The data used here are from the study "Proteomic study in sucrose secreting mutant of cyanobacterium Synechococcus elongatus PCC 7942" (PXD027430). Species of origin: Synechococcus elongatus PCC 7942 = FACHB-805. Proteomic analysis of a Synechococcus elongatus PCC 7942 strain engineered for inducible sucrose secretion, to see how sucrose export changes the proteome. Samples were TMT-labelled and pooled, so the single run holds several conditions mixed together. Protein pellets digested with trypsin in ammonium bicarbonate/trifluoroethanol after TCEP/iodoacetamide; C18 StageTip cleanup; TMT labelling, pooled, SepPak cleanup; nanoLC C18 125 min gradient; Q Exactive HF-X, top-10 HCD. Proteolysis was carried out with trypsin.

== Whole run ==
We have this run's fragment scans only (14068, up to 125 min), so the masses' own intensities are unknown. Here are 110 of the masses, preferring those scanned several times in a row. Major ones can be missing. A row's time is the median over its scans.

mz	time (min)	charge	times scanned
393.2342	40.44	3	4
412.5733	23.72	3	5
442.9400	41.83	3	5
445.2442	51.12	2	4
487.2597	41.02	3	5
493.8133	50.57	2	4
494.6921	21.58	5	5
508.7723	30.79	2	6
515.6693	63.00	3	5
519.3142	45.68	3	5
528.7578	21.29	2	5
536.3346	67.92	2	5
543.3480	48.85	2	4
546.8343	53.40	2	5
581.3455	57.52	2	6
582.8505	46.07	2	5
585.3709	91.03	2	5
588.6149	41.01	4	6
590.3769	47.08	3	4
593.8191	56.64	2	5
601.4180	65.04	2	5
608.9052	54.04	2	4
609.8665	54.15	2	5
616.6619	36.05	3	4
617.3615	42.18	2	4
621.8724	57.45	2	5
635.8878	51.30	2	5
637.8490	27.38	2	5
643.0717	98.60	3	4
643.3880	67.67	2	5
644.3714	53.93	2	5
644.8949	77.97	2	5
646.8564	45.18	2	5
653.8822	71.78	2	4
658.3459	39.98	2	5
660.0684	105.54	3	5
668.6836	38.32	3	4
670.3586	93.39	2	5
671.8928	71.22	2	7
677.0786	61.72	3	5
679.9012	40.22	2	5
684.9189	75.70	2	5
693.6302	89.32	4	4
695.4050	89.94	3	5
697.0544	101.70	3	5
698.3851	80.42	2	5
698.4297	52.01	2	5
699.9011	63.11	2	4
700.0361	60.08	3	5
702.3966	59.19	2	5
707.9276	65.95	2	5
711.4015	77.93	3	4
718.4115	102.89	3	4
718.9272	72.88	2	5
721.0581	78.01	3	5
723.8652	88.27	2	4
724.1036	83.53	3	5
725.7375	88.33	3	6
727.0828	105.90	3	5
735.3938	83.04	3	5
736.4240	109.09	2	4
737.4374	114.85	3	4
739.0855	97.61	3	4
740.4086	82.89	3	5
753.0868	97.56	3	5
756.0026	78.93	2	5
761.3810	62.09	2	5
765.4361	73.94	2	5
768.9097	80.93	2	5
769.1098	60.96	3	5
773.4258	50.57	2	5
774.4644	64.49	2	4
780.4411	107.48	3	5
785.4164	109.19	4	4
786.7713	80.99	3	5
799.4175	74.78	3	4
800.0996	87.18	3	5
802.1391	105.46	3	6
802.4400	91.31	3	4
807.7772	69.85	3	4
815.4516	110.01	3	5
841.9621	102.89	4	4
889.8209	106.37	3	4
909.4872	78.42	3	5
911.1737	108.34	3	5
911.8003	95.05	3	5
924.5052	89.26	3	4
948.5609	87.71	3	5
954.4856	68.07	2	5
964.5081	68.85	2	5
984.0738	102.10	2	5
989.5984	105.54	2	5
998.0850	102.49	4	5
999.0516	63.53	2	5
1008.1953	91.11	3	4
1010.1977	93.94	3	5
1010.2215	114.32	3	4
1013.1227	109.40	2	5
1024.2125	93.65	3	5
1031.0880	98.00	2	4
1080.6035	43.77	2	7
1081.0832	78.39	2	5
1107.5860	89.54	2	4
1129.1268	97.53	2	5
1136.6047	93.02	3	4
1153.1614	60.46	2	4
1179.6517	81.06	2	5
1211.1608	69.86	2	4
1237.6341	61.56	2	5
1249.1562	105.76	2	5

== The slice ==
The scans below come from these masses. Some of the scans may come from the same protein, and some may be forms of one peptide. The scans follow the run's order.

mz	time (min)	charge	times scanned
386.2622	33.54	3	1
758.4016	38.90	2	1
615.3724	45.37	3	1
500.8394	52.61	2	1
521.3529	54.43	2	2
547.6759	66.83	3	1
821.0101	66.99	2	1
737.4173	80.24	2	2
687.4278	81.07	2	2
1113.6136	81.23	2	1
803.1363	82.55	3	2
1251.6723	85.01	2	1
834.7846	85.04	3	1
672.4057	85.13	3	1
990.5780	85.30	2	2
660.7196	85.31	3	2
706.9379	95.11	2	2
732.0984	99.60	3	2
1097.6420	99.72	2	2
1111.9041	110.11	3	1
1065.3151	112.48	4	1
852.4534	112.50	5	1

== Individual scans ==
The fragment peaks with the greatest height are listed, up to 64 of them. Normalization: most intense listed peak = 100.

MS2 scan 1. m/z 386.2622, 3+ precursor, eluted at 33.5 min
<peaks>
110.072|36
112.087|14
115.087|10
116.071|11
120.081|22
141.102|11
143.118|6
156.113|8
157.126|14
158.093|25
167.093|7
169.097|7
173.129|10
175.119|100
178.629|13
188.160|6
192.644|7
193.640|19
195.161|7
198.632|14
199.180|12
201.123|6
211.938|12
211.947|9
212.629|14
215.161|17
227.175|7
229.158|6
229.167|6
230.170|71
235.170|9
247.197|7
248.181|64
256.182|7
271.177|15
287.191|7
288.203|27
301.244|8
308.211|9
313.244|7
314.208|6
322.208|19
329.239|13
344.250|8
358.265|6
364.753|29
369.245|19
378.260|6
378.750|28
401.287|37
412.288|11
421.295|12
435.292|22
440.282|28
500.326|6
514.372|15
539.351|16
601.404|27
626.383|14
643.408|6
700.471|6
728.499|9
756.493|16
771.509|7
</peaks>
Match: [TMT6plex]-RAVSLLIR, high
Protein: Cold shock protein (Synpcc7942_1911, Q31LX8)
Fragment ions: 175.119 y1, 288.203 y2, 401.287 y3, 514.372 y4, 601.404 y5, 700.471 y6, 771.509 y7, 193.640 b1++, 229.158 b2++, 643.408 b4, 322.208 b4++, 756.493 b5, 378.750 b5++, 435.292 b6++, 158.093 y1-NH3, 271.177 y2-NH3, 440.282 b2-NH3, 539.351 b3-NH3, 626.383 b4-NH3, 728.499 a5, 173.129 int(SL-CO), 199.180 int(LL-CO), 201.123 int(SL), 227.175 int(LL), 314.208 int(SLL), 112.087 immonium R-NH3, 230.170 cleaved tag

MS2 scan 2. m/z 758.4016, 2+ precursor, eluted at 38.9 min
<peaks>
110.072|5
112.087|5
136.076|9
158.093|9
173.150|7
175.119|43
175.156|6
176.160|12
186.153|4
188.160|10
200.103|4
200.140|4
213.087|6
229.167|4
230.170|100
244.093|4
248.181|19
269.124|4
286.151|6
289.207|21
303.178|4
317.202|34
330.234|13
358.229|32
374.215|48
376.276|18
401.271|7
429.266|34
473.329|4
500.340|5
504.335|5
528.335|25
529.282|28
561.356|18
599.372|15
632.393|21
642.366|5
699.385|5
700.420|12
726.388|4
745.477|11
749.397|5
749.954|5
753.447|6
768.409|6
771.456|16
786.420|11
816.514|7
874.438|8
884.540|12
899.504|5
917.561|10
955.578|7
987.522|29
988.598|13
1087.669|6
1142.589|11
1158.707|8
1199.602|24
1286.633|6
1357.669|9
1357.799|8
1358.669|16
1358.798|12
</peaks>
Match: [TMT6plex]-SPDLGSIQDAQR, high
Protein: Cold shock protein (Synpcc7942_1911, Q31LX8)
Fragment ions: 175.119 y1, 303.178 y2, 374.215 y3, 874.438 y8, 987.522 y9, 1199.602 y11, 317.202 b1, 529.282 b3, 642.366 b4, 699.385 b5, 786.420 b6, 899.504 b7, 1142.589 b9, 158.093 y1-NH3, 286.151 y2-NH3, 768.409 b6-H2O, 289.207 a1, 749.397 precursor-H2O++, 112.087 immonium R-NH3, 230.170 cleaved tag
Further peaks fit a co-eluting peptide: [TMT6plex]-QAVATAIAGQK[TMT6plex] (2+, m/z 758.47): 376.276 y1, 429.266 b2, 504.335 y2, 528.335 b3, 561.356 y3, 599.372 b4, 632.393 y4, 700.420 b5, 745.477 y5, 771.456 b6, 816.514 y6, 884.540 b7, 917.561 y7, 955.578 b8, 988.598 y8, 1087.669 y9, 1158.707 y10

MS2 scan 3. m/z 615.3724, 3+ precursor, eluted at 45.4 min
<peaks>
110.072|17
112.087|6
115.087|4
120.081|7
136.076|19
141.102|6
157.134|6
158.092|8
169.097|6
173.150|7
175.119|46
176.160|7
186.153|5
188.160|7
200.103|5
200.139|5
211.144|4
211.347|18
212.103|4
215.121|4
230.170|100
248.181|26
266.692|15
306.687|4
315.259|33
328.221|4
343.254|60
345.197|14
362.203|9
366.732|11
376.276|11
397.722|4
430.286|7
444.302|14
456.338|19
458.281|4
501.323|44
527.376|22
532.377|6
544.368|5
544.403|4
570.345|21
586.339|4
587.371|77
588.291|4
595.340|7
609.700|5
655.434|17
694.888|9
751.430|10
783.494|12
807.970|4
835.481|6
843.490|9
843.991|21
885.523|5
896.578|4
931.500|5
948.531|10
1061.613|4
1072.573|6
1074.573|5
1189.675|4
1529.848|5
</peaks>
Match: [TMT6plex]-LLAQQLSEAEK[TMT6plex]R, high
Protein: Cold shock protein (Synpcc7942_1911, Q31LX8)
Fragment ions: 175.119 y1, 532.377 y2, 266.692 y2++, 366.732 y4++, 948.531 y6, 1061.613 y7, 1189.675 y8, 595.340 y8++, 694.888 y10++, 751.430 y11++, 343.254 b1, 456.338 b2, 527.376 b3, 655.434 b4, 783.494 b5, 896.578 b6, 158.092 y1-NH3, 843.490 y5-H2O, 931.500 y6-NH3, 586.339 y8-H2O++, 315.259 a1, 609.700 precursor-NH3+++, 112.087 immonium R-NH3, 230.170 cleaved tag

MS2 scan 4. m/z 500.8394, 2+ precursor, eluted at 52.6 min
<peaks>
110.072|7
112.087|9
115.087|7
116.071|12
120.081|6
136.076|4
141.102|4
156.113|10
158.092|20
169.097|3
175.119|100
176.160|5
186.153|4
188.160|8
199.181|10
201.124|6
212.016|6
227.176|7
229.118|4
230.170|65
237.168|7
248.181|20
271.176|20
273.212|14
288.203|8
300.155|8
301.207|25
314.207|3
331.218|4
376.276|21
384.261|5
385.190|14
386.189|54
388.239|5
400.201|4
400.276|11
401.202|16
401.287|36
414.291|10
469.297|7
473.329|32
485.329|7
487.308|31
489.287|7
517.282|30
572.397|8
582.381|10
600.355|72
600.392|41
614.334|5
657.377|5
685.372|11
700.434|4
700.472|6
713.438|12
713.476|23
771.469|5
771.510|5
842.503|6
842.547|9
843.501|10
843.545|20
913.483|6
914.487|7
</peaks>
Relative to scan 1, the neutral mass is about 156.10 Da lighter. Shared peaks include scan 1's y1, y2, y3 and y6. Moved by the same mass: that scan's b4 to 487.308 (b3 here), b5 to 600.392 (b4 here).
Match: [TMT6plex]-AVSLLIR, high
Protein: Cold shock protein (Synpcc7942_1911, Q31LX8)
Fragment ions: 175.119 y1, 288.203 y2, 401.287 y3, 700.472 y6, 301.207 b1, 400.276 b2, 487.308 b3, 600.392 b4, 713.476 b5, 158.092 y1-NH3, 271.176 y2-NH3, 384.261 y3-NH3, 469.297 b3-H2O, 582.381 b4-H2O, 273.212 a1, 572.397 a4, 314.207 int(SLL), 112.087 immonium R-NH3, 230.170 cleaved tag
Further peaks fit a co-eluting peptide: [TMT6plex]-ALADIIR (2+, m/z 500.82): 414.291 b2, 485.329 b3, 600.355 b4, 700.434 y6, 713.438 b5

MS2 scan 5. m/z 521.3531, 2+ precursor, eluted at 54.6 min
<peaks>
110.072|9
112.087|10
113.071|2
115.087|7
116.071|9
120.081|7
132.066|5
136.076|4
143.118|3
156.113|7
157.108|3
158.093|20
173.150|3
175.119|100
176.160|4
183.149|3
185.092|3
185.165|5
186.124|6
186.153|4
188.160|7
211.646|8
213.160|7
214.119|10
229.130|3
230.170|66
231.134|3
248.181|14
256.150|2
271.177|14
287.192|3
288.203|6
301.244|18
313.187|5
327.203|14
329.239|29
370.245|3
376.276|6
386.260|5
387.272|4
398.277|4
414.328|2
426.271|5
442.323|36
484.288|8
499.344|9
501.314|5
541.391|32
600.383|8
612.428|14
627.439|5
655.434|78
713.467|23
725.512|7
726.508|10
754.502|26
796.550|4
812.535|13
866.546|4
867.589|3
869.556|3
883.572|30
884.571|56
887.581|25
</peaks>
Match: [TMT6plex]-VLVNVLR, high
Protein: Cold shock protein (Synpcc7942_1911, Q31LX8)
Fragment ions: 175.119 y1, 288.203 y2, 387.272 y3, 501.314 y4, 600.383 y5, 713.467 y6, 329.239 b1, 442.323 b2, 541.391 b3, 655.434 b4, 754.502 b5, 867.589 b6, 157.108 y1-H2O, 158.093 y1-NH3, 271.177 y2-NH3, 370.245 y3-NH3, 484.288 y4-NH3, 301.244 a1, 414.328 a2, 627.439 a4, 726.508 a5, 185.165 int(LV-CO), 186.124 int(VN-CO), 213.160 int(LV), 214.119 int(VN), 313.187 int(VNV), 327.203 int(LVN), 426.271 int(LVNV), 112.087 immonium R-NH3, 230.170 cleaved tag

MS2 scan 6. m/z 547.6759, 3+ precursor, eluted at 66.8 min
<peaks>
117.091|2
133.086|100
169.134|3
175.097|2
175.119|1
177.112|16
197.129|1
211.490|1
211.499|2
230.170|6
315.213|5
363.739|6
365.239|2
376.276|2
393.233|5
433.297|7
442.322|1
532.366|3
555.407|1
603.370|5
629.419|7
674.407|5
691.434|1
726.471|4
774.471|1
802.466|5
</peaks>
Match: [TMT6plex]-YPLAQLPPVGK[TMT6plex], high
Protein: Cold shock protein (Synpcc7942_1911, Q31LX8)
Fragment ions: 376.276 y1, 433.297 y2, 532.366 y3, 629.419 y4, 315.213 y4++, 726.471 y5, 363.739 y5++, 393.233 b1, 603.370 b3, 674.407 b4, 802.466 b5, 365.239 a1, 774.471 a5, 230.170 cleaved tag

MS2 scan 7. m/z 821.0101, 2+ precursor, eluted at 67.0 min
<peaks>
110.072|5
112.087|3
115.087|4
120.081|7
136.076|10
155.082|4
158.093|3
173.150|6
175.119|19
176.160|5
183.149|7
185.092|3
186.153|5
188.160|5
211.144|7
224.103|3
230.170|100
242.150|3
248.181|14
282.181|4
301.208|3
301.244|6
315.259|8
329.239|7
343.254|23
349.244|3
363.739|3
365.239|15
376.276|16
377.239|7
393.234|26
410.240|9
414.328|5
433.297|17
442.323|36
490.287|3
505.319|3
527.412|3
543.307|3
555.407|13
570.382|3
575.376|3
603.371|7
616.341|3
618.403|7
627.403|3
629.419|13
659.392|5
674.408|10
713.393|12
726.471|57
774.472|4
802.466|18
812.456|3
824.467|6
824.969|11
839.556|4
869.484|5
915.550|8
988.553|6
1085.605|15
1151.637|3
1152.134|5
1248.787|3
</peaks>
The same neutral mass as scan 6, at another charge and at about the same time. The peaks in common include that scan's b3, b4, b5, y1, y2, y4, y5 and y5++.
Match: [TMT6plex]-YPLAQLPPVGK[TMT6plex], high
Protein: Cold shock protein (Synpcc7942_1911, Q31LX8)
Fragment ions: 376.276 y1, 433.297 y2, 629.419 y4, 726.471 y5, 363.739 y5++, 839.556 y6, 1248.787 y10, 393.234 b1, 490.287 b2, 603.371 b3, 674.408 b4, 802.466 b5, 915.550 b6, 365.239 a1, 575.376 a3, 774.472 a5, 282.181 int(PLA), 410.240 int(PLAQ), 136.076 immonium Y, 230.170 cleaved tag
Further peaks fit a co-eluting peptide: [TMT6plex]-VLQGLRETYTSLGVPSGPTVR (3+, m/z 820.47): 175.119 y1, 442.323 b2, 570.382 b3, 616.341 y6, 627.403 b4, 713.393 y7, 869.484 y9

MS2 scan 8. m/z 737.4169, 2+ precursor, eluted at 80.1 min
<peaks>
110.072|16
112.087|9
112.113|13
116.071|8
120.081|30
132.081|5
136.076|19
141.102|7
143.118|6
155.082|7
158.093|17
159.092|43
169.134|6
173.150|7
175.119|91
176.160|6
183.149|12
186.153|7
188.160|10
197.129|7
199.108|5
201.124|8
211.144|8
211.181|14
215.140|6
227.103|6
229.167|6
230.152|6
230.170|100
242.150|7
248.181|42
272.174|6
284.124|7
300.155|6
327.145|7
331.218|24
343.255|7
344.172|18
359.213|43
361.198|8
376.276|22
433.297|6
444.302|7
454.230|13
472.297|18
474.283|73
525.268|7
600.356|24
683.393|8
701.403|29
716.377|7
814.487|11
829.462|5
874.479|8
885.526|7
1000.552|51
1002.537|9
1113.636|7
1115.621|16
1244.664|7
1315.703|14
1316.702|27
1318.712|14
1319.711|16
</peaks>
Match: [TMT6plex]-ELQTIADLWR, high
Protein: Cold shock protein (Synpcc7942_1911, Q31LX8)
Fragment ions: 175.119 y1, 361.198 y2, 474.283 y3, 874.479 y7, 1002.537 y8, 1115.621 y9, 359.213 b1, 472.297 b2, 600.356 b3, 701.403 b4, 814.487 b5, 885.526 b6, 1000.552 b7, 1113.636 b8, 158.093 y1-NH3, 344.172 y2-NH3, 683.393 b4-H2O, 331.218 a1, 444.302 a2, 197.129 int(TI-H2O), 215.140 int(TI), 242.150 int(LQ), 300.155 int(IAD), 112.087 immonium R-NH3, 159.092 immonium W, 230.170 cleaved tag

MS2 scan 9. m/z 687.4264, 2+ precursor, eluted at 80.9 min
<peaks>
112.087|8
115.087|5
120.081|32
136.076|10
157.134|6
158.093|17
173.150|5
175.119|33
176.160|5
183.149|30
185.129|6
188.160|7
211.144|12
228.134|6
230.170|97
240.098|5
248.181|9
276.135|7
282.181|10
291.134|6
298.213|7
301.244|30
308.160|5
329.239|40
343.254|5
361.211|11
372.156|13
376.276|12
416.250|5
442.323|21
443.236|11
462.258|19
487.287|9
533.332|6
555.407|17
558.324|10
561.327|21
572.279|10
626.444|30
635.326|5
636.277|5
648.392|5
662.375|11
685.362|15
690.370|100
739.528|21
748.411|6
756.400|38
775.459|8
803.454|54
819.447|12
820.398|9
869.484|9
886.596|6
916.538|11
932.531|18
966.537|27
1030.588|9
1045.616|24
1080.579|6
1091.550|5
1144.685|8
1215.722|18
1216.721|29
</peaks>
Match: [TMT6plex]-VILALFQQGR, high
Protein: Cold shock protein (Synpcc7942_1911, Q31LX8)
Fragment ions: 175.119 y1, 635.326 y5, 748.411 y6, 819.447 y7, 932.531 y8, 1045.616 y9, 329.239 b1, 442.323 b2, 555.407 b3, 626.444 b4, 739.528 b5, 886.596 b6, 158.093 y1-NH3, 301.244 a1, 298.213 int(ILA), 112.087 immonium R-NH3, 120.081 immonium F, 230.170 cleaved tag
Further peaks fit a co-eluting peptide: [TMT6plex]-MTVELINPIAIEQGM[Oxidation]R (3+, m/z 687.38): 462.258 b2, 561.327 b3, 636.277 y5, 690.370 b4, 803.454 b5, 820.398 y7, 916.538 b6, 1030.588 b7

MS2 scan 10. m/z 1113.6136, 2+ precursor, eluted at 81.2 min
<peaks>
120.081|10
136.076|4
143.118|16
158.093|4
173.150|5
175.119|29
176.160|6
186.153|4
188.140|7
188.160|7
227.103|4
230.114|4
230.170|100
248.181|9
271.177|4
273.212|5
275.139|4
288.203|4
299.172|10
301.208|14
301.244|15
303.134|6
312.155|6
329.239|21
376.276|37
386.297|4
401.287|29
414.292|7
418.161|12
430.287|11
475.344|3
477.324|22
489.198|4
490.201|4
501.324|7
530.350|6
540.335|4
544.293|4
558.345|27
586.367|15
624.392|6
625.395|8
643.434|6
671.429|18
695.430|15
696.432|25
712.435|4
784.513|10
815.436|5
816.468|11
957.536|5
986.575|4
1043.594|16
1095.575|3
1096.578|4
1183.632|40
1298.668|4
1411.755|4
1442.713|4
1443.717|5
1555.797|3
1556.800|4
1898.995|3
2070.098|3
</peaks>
Match: [TMT6plex]-VTQILGSDPESASPVDLIR, high
Protein: Cold shock protein (Synpcc7942_1911, Q31LX8)
Fragment ions: 175.119 y1, 288.203 y2, 401.287 y3, 712.435 y6, 957.536 y9, 1183.632 y11, 1298.668 y12, 1442.713 y14, 1555.797 y15, 329.239 b1, 430.287 b2, 558.345 b3, 671.429 b4, 784.513 b5, 1043.594 b8, 158.093 y1-NH3, 271.177 y2-NH3, 540.335 b3-H2O, 301.244 a1, 530.350 a3, 643.434 a4, 312.155 int(PVD), 230.170 cleaved tag, 1443.717 y14 iso1, 1556.800 y15 iso1

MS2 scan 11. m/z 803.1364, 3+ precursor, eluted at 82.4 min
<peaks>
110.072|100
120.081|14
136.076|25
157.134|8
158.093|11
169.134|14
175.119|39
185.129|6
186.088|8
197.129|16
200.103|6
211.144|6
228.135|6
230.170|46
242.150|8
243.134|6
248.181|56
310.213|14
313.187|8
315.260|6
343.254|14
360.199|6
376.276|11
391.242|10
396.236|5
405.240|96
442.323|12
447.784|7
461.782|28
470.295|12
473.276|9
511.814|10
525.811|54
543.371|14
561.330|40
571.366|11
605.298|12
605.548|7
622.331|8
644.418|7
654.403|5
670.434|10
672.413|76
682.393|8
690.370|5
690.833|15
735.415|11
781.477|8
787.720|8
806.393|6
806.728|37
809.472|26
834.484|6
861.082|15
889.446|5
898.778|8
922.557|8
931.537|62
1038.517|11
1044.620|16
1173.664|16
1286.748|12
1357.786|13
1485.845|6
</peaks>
Match: [TMT6plex]-LVTEHLQALELPVLYVGQR, high
Protein: Cold shock protein (Synpcc7942_1911, Q31LX8)
Fragment ions: 175.119 y1, 360.199 y3, 622.331 y5, 735.415 y6, 834.484 y7, 931.537 y8, 1044.620 y9, 1173.664 y10, 1286.748 y11, 1357.786 y12, 1485.845 y13, 343.254 b1, 442.323 b2, 543.371 b3, 672.413 b4, 809.472 b5, 405.240 b5++, 922.557 b6, 461.782 b6++, 525.811 b7++, 561.330 b8++, 682.393 b10++, 158.093 y1-NH3, 605.298 y5-NH3, 654.403 b4-H2O, 396.236 b5-H2O++, 315.260 a1, 644.418 a4, 781.477 a5, 157.134 int(AL-CO), 169.134 int(PV-CO), 185.129 int(AL), 186.088 int(GQ), 197.129 int(PV), 200.103 int(QA), 211.144 int(LP), 242.150 int(LQ), 243.134 int(LE), 310.213 int(LPV), 313.187 int(LQA), 473.276 int(PVLY), 110.072 immonium H, 136.076 immonium Y, 230.170 cleaved tag

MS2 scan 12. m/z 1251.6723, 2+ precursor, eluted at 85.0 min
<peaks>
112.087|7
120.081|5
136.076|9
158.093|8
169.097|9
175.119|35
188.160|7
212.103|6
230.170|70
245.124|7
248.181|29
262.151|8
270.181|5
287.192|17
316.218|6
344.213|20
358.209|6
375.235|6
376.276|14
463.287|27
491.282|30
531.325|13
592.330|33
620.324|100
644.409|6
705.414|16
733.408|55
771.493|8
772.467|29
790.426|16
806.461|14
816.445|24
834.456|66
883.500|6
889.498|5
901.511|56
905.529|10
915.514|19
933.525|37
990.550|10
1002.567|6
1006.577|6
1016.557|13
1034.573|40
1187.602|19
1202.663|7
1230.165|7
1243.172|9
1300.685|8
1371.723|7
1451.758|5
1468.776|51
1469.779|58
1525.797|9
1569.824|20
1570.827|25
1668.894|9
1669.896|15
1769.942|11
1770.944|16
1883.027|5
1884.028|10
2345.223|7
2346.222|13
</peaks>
Match: [TMT6plex]-GGFELTVTPAIGNDEGALGVISR, high
Protein: Cold shock protein (Synpcc7942_1911, Q31LX8)
Fragment ions: 175.119 y1, 262.151 y2, 375.235 y3, 531.325 y5, 644.409 y6, 772.467 y8, 901.511 y9, 1187.602 y12, 1300.685 y13, 1371.723 y14, 1468.776 y15, 1569.824 y16, 1668.894 y17, 1769.942 y18, 1883.027 y19, 287.192 b1, 344.213 b2, 491.282 b3, 620.324 b4, 733.408 b5, 834.456 b6, 933.525 b7, 1034.573 b8, 1202.663 b10, 158.093 y1-NH3, 245.124 y2-NH3, 358.209 y3-NH3, 883.500 y9-H2O, 1451.758 y15-NH3, 816.445 b6-H2O, 915.514 b7-H2O, 1469.779 b13-NH3, 316.218 a2, 463.287 a3, 592.330 a4, 705.414 a5, 806.461 a6, 905.529 a7, 1006.577 a8, 169.097 int(PA), 270.181 int(LGV), 112.087 immonium R-NH3, 120.081 immonium F, 230.170 cleaved tag, 1570.827 y16 iso1, 1669.896 y17 iso1, 1770.944 y18 iso1, 1884.028 y19 iso1

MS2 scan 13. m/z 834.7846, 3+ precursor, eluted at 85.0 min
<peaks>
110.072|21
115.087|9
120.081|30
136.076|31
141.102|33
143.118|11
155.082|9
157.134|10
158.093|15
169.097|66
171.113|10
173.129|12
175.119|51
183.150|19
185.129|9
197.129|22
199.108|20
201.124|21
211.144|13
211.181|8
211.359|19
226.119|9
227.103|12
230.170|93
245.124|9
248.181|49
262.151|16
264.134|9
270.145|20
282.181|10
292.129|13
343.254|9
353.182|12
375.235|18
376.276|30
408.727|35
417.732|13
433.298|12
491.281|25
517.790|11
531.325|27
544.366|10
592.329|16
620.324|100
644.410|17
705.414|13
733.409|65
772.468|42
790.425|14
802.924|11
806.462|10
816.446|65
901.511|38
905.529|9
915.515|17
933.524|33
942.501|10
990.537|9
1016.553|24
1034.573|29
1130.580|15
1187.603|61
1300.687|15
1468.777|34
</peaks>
Same neutral mass as scan 12, at another charge and at about the same time. Shared peaks include that scan's y3, y5, y6, y8, y9, y12, y13 and y15.
Match: [TMT6plex]-GGFELTVTPAIGNDEGALGVISR, high
Protein: Cold shock protein (Synpcc7942_1911, Q31LX8)
Fragment ions: 175.119 y1, 262.151 y2, 375.235 y3, 531.325 y5, 644.410 y6, 772.468 y8, 901.511 y9, 1130.580 y11, 1187.603 y12, 1300.687 y13, 1468.777 y15, 491.281 b3, 620.324 b4, 733.409 b5, 933.524 b7, 1034.573 b8, 158.093 y1-NH3, 245.124 y2-NH3, 816.446 b6-H2O, 915.515 b7-H2O, 592.329 a4, 705.414 a5, 905.529 a7, 141.102 int(PA-CO), 143.118 int(IG-CO), 157.134 int(AI-CO), 169.097 int(PA), 171.113 int(IG), 173.129 int(TV-CO), 185.129 int(AI), 199.108 int(TP), 201.124 int(TV), 270.145 int(TPA), 282.181 int(PAI), 120.081 immonium F, 230.170 cleaved tag

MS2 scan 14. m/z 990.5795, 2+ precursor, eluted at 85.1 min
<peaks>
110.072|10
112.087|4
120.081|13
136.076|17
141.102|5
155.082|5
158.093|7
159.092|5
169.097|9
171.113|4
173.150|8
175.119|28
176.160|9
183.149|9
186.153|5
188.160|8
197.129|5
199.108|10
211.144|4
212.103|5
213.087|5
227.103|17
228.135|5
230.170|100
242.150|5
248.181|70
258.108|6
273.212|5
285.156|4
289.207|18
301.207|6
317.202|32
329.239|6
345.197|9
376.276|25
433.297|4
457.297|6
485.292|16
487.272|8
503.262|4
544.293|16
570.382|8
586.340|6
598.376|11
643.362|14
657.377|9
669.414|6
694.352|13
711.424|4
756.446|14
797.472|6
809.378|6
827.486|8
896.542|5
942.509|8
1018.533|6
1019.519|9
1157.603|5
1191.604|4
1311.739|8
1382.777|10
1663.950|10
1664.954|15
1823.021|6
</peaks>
Match: [TMT6plex]-SPAIAGAVQEILIQANR, fairly high
Protein: Cold shock protein (Synpcc7942_1911, Q31LX8)
Fragment ions: 175.119 y1, 1311.739 y12, 1382.777 y13, 1663.950 y16, 317.202 b1, 485.292 b3, 598.376 b4, 669.414 b5, 797.472 b7, 896.542 b8, 158.093 y1-NH3, 289.207 a1, 457.297 a3, 570.382 a4, 228.135 int(GAV), 242.150 int(IAG), 112.087 immonium R-NH3, 230.170 cleaved tag, 1664.954 y16 iso1

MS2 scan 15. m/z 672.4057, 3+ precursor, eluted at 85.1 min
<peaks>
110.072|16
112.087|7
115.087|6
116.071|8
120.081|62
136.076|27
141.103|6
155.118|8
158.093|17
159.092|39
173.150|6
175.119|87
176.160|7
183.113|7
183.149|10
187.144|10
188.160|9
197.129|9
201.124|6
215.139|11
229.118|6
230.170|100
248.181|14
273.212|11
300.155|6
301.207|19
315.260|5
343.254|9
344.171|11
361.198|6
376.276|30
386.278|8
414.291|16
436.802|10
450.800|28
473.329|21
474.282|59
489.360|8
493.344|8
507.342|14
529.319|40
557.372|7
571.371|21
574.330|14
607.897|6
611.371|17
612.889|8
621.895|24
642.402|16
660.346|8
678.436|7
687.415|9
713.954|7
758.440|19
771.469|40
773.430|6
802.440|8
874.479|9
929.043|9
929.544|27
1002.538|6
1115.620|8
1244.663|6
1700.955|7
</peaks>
Against scan 8, the neutral mass is about 541.38 Da heavier. Recurring here: scan 8's y1, y2, y3, y7, y8 and y9.
Match: [TMT6plex]-ALK[TMT6plex]ELQTIADLWR, high
Protein: Cold shock protein (Synpcc7942_1911, Q31LX8)
Fragment ions: 175.119 y1, 361.198 y2, 474.282 y3, 660.346 y5, 773.430 y6, 874.479 y7, 1002.538 y8, 1115.620 y9, 1244.663 y10, 301.207 b1, 414.291 b2, 386.278 b3++, 450.800 b4++, 507.342 b5++, 571.371 b6++, 621.895 b7++, 678.436 b8++, 713.954 b9++, 771.469 b10++, 158.093 y1-NH3, 344.171 y2-NH3, 612.889 b7-H2O++, 273.212 a1, 187.144 int(TI-CO), 197.129 int(TI-H2O), 201.124 int(DL-CO), 215.139 int(TI), 229.118 int(DL), 300.155 int(IAD), 112.087 immonium R-NH3, 159.092 immonium W, 230.170 cleaved tag

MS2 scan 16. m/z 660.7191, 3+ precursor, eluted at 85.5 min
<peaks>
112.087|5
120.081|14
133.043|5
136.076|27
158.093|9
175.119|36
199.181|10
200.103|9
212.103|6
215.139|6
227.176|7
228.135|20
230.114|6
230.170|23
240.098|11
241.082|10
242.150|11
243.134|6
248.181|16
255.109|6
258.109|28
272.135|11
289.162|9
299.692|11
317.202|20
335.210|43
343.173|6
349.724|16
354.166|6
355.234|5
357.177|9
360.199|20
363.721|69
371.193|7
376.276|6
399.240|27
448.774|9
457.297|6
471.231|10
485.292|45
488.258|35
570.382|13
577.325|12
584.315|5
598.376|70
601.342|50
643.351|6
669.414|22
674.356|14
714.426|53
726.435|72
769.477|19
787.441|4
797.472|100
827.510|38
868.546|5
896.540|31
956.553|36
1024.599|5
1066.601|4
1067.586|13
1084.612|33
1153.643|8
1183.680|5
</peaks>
The same neutral mass as scan 14, at another charge and at about the same time. The peaks in common include scan 14's b1, b3, b4, b5, b7, b8 and y1.
Match: [TMT6plex]-SPAIAGAVQEILIQANR, high
Protein: Cold shock protein (Synpcc7942_1911, Q31LX8)
Fragment ions: 175.119 y1, 289.162 y2, 360.199 y3, 488.258 y4, 601.342 y5, 714.426 y6, 827.510 y7, 956.553 y8, 1084.612 y9, 1183.680 y10, 317.202 b1, 485.292 b3, 598.376 b4, 669.414 b5, 726.435 b6, 797.472 b7, 896.540 b8, 1024.599 b9, 1153.643 b10, 158.093 y1-NH3, 272.135 y2-NH3, 343.173 y3-NH3, 471.231 y4-NH3, 584.315 y5-NH3, 1066.601 y9-H2O, 1067.586 y9-NH3, 457.297 a3, 570.382 a4, 769.477 a7, 868.546 a8, 199.181 int(IL-CO), 200.103 int(QA), 215.139 int(EI-CO), 227.176 int(IL), 228.135 int(VQ), 230.114 int(QE-CO), 240.098 int(QE-H2O), 242.150 int(IQ), 243.134 int(EI), 258.109 int(QE), 355.234 int(LIQ), 357.177 int(VQE), 371.193 int(QEI), 112.087 immonium R-NH3, 230.170 cleaved tag

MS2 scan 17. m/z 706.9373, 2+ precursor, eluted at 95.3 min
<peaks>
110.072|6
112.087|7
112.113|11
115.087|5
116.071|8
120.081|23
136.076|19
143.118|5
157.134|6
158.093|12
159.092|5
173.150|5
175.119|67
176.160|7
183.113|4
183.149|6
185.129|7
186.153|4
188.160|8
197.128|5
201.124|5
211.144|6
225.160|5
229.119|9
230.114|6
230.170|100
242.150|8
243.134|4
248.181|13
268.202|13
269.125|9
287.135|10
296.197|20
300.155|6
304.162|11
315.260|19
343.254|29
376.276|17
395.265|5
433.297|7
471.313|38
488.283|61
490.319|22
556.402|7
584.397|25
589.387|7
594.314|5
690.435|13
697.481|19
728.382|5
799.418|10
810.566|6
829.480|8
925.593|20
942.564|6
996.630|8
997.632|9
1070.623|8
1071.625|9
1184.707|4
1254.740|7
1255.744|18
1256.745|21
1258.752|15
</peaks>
Match: [TMT6plex]-LQIILDALER, high
Protein: Cold shock protein (Synpcc7942_1911, Q31LX8)
Fragment ions: 175.119 y1, 304.162 y2, 488.283 y4, 829.480 y7, 942.564 y8, 1070.623 y9, 343.254 b1, 471.313 b2, 584.397 b3, 697.481 b4, 810.566 b5, 925.593 b6, 996.630 b7, 158.093 y1-NH3, 287.135 y2-NH3, 315.260 a1, 556.402 a3, 157.134 int(AL-CO), 185.129 int(AL), 201.124 int(LD-CO), 229.119 int(LD), 242.150 int(QI), 243.134 int(LE), 300.155 int(LDA), 112.087 immonium R-NH3, 230.170 cleaved tag, 997.632 b7 iso1, 1071.625 y9 iso1

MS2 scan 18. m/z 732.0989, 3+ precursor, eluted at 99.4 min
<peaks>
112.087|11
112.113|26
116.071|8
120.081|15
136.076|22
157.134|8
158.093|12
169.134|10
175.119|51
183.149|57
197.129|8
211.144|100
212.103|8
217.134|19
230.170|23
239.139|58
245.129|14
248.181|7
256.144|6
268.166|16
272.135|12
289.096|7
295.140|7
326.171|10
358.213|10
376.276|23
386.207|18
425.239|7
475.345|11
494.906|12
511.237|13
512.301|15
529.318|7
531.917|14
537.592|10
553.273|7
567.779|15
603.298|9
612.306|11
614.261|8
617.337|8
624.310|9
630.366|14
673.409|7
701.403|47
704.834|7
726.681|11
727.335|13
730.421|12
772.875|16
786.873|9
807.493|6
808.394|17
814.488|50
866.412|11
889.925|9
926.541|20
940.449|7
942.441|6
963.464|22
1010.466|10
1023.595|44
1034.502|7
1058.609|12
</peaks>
Match: [TMT6plex]-LGETALPFLPPVLTQGVGR, high
Protein: Cold shock protein (Synpcc7942_1911, Q31LX8)
Fragment ions: 175.119 y1, 617.337 y6, 730.421 y7, 926.541 y9, 1023.595 y10, 512.301 y10++, 529.318 b3, 630.366 b4, 701.403 b5, 814.488 b6, 1058.609 b8, 158.093 y1-NH3, 673.409 a5, 358.213 int(LPF), 112.087 immonium R-NH3, 120.081 immonium F, 230.170 cleaved tag

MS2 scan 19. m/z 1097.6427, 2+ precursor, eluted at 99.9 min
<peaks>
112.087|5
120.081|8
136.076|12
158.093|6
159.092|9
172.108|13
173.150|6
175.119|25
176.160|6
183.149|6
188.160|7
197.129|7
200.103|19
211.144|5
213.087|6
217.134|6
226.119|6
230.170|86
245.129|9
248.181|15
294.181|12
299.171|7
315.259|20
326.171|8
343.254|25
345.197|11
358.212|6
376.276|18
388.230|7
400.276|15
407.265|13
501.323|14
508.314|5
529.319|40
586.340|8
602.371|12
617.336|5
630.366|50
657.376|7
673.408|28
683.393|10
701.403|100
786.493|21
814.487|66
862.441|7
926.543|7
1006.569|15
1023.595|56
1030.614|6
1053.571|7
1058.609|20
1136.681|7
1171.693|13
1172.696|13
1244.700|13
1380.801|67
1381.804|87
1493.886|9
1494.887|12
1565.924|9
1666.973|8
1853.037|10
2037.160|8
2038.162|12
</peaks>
The same neutral mass as scan 18, at another charge. The peaks in common include that scan's b4, b5, b6, b8, y1, y6, y9 and y10.
Match: [TMT6plex]-LGETALPFLPPVLTQGVGR, high
Protein: Cold shock protein (Synpcc7942_1911, Q31LX8)
Fragment ions: 175.119 y1, 388.230 y4, 617.336 y6, 926.543 y9, 1023.595 y10, 1136.681 y11, 1380.801 y13, 1493.886 y14, 343.254 b1, 400.276 b2, 529.319 b3, 630.366 b4, 701.403 b5, 814.487 b6, 1058.609 b8, 1171.693 b9, 158.093 y1-NH3, 1006.569 y10-NH3, 683.393 b5-H2O, 315.259 a1, 501.323 a3, 602.371 a4, 673.408 a5, 786.493 a6, 1030.614 a8, 183.149 int(LP-CO), 197.129 int(PV), 211.144 int(LP), 217.134 int(PF-CO), 245.129 int(PF), 294.181 int(PPV), 358.212 int(LPF), 407.265 int(LPPV), 508.314 int(PPVLT), 112.087 immonium R-NH3, 120.081 immonium F, 230.170 cleaved tag, 1172.696 b9 iso1, 1381.804 y13 iso1, 1494.887 y14 iso1

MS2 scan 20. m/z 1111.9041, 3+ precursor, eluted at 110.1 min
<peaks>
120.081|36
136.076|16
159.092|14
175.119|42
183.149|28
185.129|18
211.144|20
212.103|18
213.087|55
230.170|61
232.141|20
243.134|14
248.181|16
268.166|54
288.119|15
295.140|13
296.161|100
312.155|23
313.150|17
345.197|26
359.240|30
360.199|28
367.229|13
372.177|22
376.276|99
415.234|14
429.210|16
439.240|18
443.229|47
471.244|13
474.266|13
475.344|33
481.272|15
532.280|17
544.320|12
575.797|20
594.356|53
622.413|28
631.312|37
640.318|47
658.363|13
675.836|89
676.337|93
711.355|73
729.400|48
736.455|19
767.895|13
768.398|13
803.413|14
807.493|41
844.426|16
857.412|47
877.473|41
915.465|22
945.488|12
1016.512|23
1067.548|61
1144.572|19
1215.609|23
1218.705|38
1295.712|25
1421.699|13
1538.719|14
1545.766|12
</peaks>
Match: [TMT6plex]-HNLPADWSEAAIAALTDLAQTADANAIQGR, high
Protein: Cold shock protein (Synpcc7942_1911, Q31LX8)
Fragment ions: 175.119 y1, 232.141 y2, 360.199 y3, 544.320 y5, 658.363 y6, 729.400 y7, 844.426 y8, 915.465 y9, 1016.512 y10, 1144.572 y11, 1215.609 y12, 367.229 b1, 481.272 b2, 594.356 b3, 877.473 b6, 439.240 b6++, 532.280 b7++, 575.797 b8++, 640.318 b9++, 675.836 b10++, 1421.699 b11, 711.355 b11++, 767.895 b12++, 803.413 b13++, 631.312 b9-H2O++, 288.119 int(SEA), 159.092 immonium W, 230.170 cleaved tag, 676.337 b10++ iso1, 768.398 b12++ iso1

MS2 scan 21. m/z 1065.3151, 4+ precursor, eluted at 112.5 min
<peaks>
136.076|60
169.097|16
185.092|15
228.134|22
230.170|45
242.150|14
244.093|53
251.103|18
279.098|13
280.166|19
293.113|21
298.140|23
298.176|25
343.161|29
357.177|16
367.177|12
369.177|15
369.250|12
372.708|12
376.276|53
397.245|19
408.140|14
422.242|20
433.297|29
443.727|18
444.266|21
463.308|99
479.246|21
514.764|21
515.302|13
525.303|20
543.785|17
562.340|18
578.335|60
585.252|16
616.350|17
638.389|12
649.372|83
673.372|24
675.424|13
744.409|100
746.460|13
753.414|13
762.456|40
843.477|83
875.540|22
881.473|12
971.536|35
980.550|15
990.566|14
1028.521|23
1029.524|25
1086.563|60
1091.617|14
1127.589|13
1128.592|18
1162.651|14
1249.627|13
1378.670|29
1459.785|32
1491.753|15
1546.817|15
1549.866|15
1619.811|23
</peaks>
Match: [TMT6plex]-VDATGAVQDYELQPSLVQLDQVLSPAEATDLLADSK[TMT6plex], high
Protein: Cold shock protein (Synpcc7942_1911, Q31LX8)
Fragment ions: 376.276 y1, 463.308 y2, 578.335 y3, 649.372 y4, 762.456 y5, 875.540 y6, 990.566 y7, 1091.617 y8, 1162.651 y9, 1459.785 y12, 1546.817 y13, 444.266 b2, 515.302 b3, 616.350 b4, 673.372 b5, 744.409 b6, 843.477 b7, 971.536 b8, 1086.563 b9, 1249.627 b10, 1378.670 b11, 1491.753 b12, 1619.811 b13, 169.097 int(PA), 185.092 int(PS), 228.134 int(VQ), 242.150 int(LQ), 244.093 int(QD), 251.103 int(DY-CO), 279.098 int(DY), 280.166 int(PSL-H2O), 293.113 int(YE), 298.140 int(PAE), 298.176 int(PSL), 343.161 int(VQD), 357.177 int(QLD), 369.177 int(PAEA), 397.245 int(PSLV), 408.140 int(DYE), 525.303 int(PSLVQ), 585.252 int(PAEATD), 638.389 int(PSLVQL), 136.076 immonium Y, 230.170 cleaved tag
Further peaks fit a co-eluting peptide: [TMT6plex]-QEVGNEAAVLGFAGAPWTLAAYAIEGK[TMT6plex] (3+, m/z 1064.57): 433.297 y2, 562.340 y3, 675.424 y4, 746.460 y5, 1028.521 b8, 1127.589 b9

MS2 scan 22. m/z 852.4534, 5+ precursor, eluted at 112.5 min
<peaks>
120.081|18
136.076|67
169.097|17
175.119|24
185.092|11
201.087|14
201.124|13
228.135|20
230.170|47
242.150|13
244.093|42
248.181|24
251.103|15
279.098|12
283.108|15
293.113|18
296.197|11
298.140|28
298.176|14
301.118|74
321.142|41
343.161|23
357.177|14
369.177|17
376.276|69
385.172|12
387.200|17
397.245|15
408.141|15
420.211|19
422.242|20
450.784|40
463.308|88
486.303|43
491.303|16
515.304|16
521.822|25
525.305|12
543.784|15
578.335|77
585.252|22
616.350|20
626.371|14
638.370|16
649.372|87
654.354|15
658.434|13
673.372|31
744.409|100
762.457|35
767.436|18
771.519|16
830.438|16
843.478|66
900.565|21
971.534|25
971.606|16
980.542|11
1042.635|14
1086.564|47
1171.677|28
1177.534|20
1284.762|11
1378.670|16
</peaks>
Same neutral mass as scan 21, in a different charge state and at about the same time. Shared peaks include that scan's b8, b9, b11, y1, y2, y3, y4 and y5.
Match: [TMT6plex]-VDATGAVQDYELQPSLVQLDQVLSPAEATDLLADSK[TMT6plex], fairly high
Protein: Cold shock protein (Synpcc7942_1911, Q31LX8)
Fragment ions: 376.276 y1, 463.308 y2, 578.335 y3, 649.372 y4, 762.457 y5, 515.304 b3, 616.350 b4, 673.372 b5, 744.409 b6, 843.478 b7, 971.534 b8, 1086.564 b9, 1378.670 b11, 169.097 int(PA), 185.092 int(PS), 201.087 int(AE), 201.124 int(SL), 228.135 int(VQ), 242.150 int(LQ), 244.093 int(QD), 251.103 int(DY-CO), 279.098 int(DY), 293.113 int(YE), 298.140 int(PAE), 298.176 int(PSL), 343.161 int(VQD), 357.177 int(QLD), 369.177 int(PAEA), 385.172 int(SPAE), 397.245 int(PSLV), 408.141 int(DYE), 525.305 int(PSLVQ), 585.252 int(PAEATD), 136.076 immonium Y, 230.170 cleaved tag

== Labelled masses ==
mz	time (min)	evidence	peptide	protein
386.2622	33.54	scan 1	[TMT6plex]-RAVSLLIR	Cold shock protein (Q31LX8)
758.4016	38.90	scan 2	[TMT6plex]-SPDLGSIQDAQR	Cold shock protein (Q31LX8)
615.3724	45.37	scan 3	[TMT6plex]-LLAQQLSEAEK[TMT6plex]R	Cold shock protein (Q31LX8)
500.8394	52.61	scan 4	[TMT6plex]-AVSLLIR	Cold shock protein (Q31LX8)
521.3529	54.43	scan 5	[TMT6plex]-VLVNVLR	Cold shock protein (Q31LX8)
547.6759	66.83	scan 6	[TMT6plex]-YPLAQLPPVGK[TMT6plex]	Cold shock protein (Q31LX8)
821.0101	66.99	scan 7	[TMT6plex]-YPLAQLPPVGK[TMT6plex]	Cold shock protein (Q31LX8)
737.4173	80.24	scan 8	[TMT6plex]-ELQTIADLWR	Cold shock protein (Q31LX8)
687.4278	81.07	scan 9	[TMT6plex]-VILALFQQGR	Cold shock protein (Q31LX8)
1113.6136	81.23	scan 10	[TMT6plex]-VTQILGSDPESASPVDLIR	Cold shock protein (Q31LX8)
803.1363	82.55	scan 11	[TMT6plex]-LVTEHLQALELPVLYVGQR	Cold shock protein (Q31LX8)
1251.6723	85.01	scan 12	[TMT6plex]-GGFELTVTPAIGNDEGALGVISR	Cold shock protein (Q31LX8)
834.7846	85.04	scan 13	[TMT6plex]-GGFELTVTPAIGNDEGALGVISR	Cold shock protein (Q31LX8)
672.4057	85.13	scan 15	[TMT6plex]-ALK[TMT6plex]ELQTIADLWR	Cold shock protein (Q31LX8)
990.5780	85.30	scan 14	[TMT6plex]-SPAIAGAVQEILIQANR	Cold shock protein (Q31LX8)
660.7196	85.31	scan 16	[TMT6plex]-SPAIAGAVQEILIQANR	Cold shock protein (Q31LX8)
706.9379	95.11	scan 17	[TMT6plex]-LQIILDALER	Cold shock protein (Q31LX8)
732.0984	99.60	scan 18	[TMT6plex]-LGETALPFLPPVLTQGVGR	Cold shock protein (Q31LX8)
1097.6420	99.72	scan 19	[TMT6plex]-LGETALPFLPPVLTQGVGR	Cold shock protein (Q31LX8)
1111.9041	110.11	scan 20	[TMT6plex]-HNLPADWSEAAIAALTDLAQTADANAIQGR	Cold shock protein (Q31LX8)
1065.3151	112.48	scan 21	[TMT6plex]-VDATGAVQDYELQPSLVQLDQVLSPAEATDLLADSK[TMT6plex]	Cold shock protein (Q31LX8)
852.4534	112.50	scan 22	[TMT6plex]-VDATGAVQDYELQPSLVQLDQVLSPAEATDLLADSK[TMT6plex]	Cold shock protein (Q31LX8)

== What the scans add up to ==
- Scans 1, 2, 3, 4, 5, 6, 7, 8, 9, 10, 11, 12, 13, 14, 15, 16, 17, 18, 19, 20, 21 and 22: 17 peptides of Cold shock protein (Synpcc7942_1911, Q31LX8). These scans cover residues 38-47, 107-113, 186-215, 218-247, 312-330, 338-381, 389-401, 408-478, 563-572 and 613-624 of its 745 residues.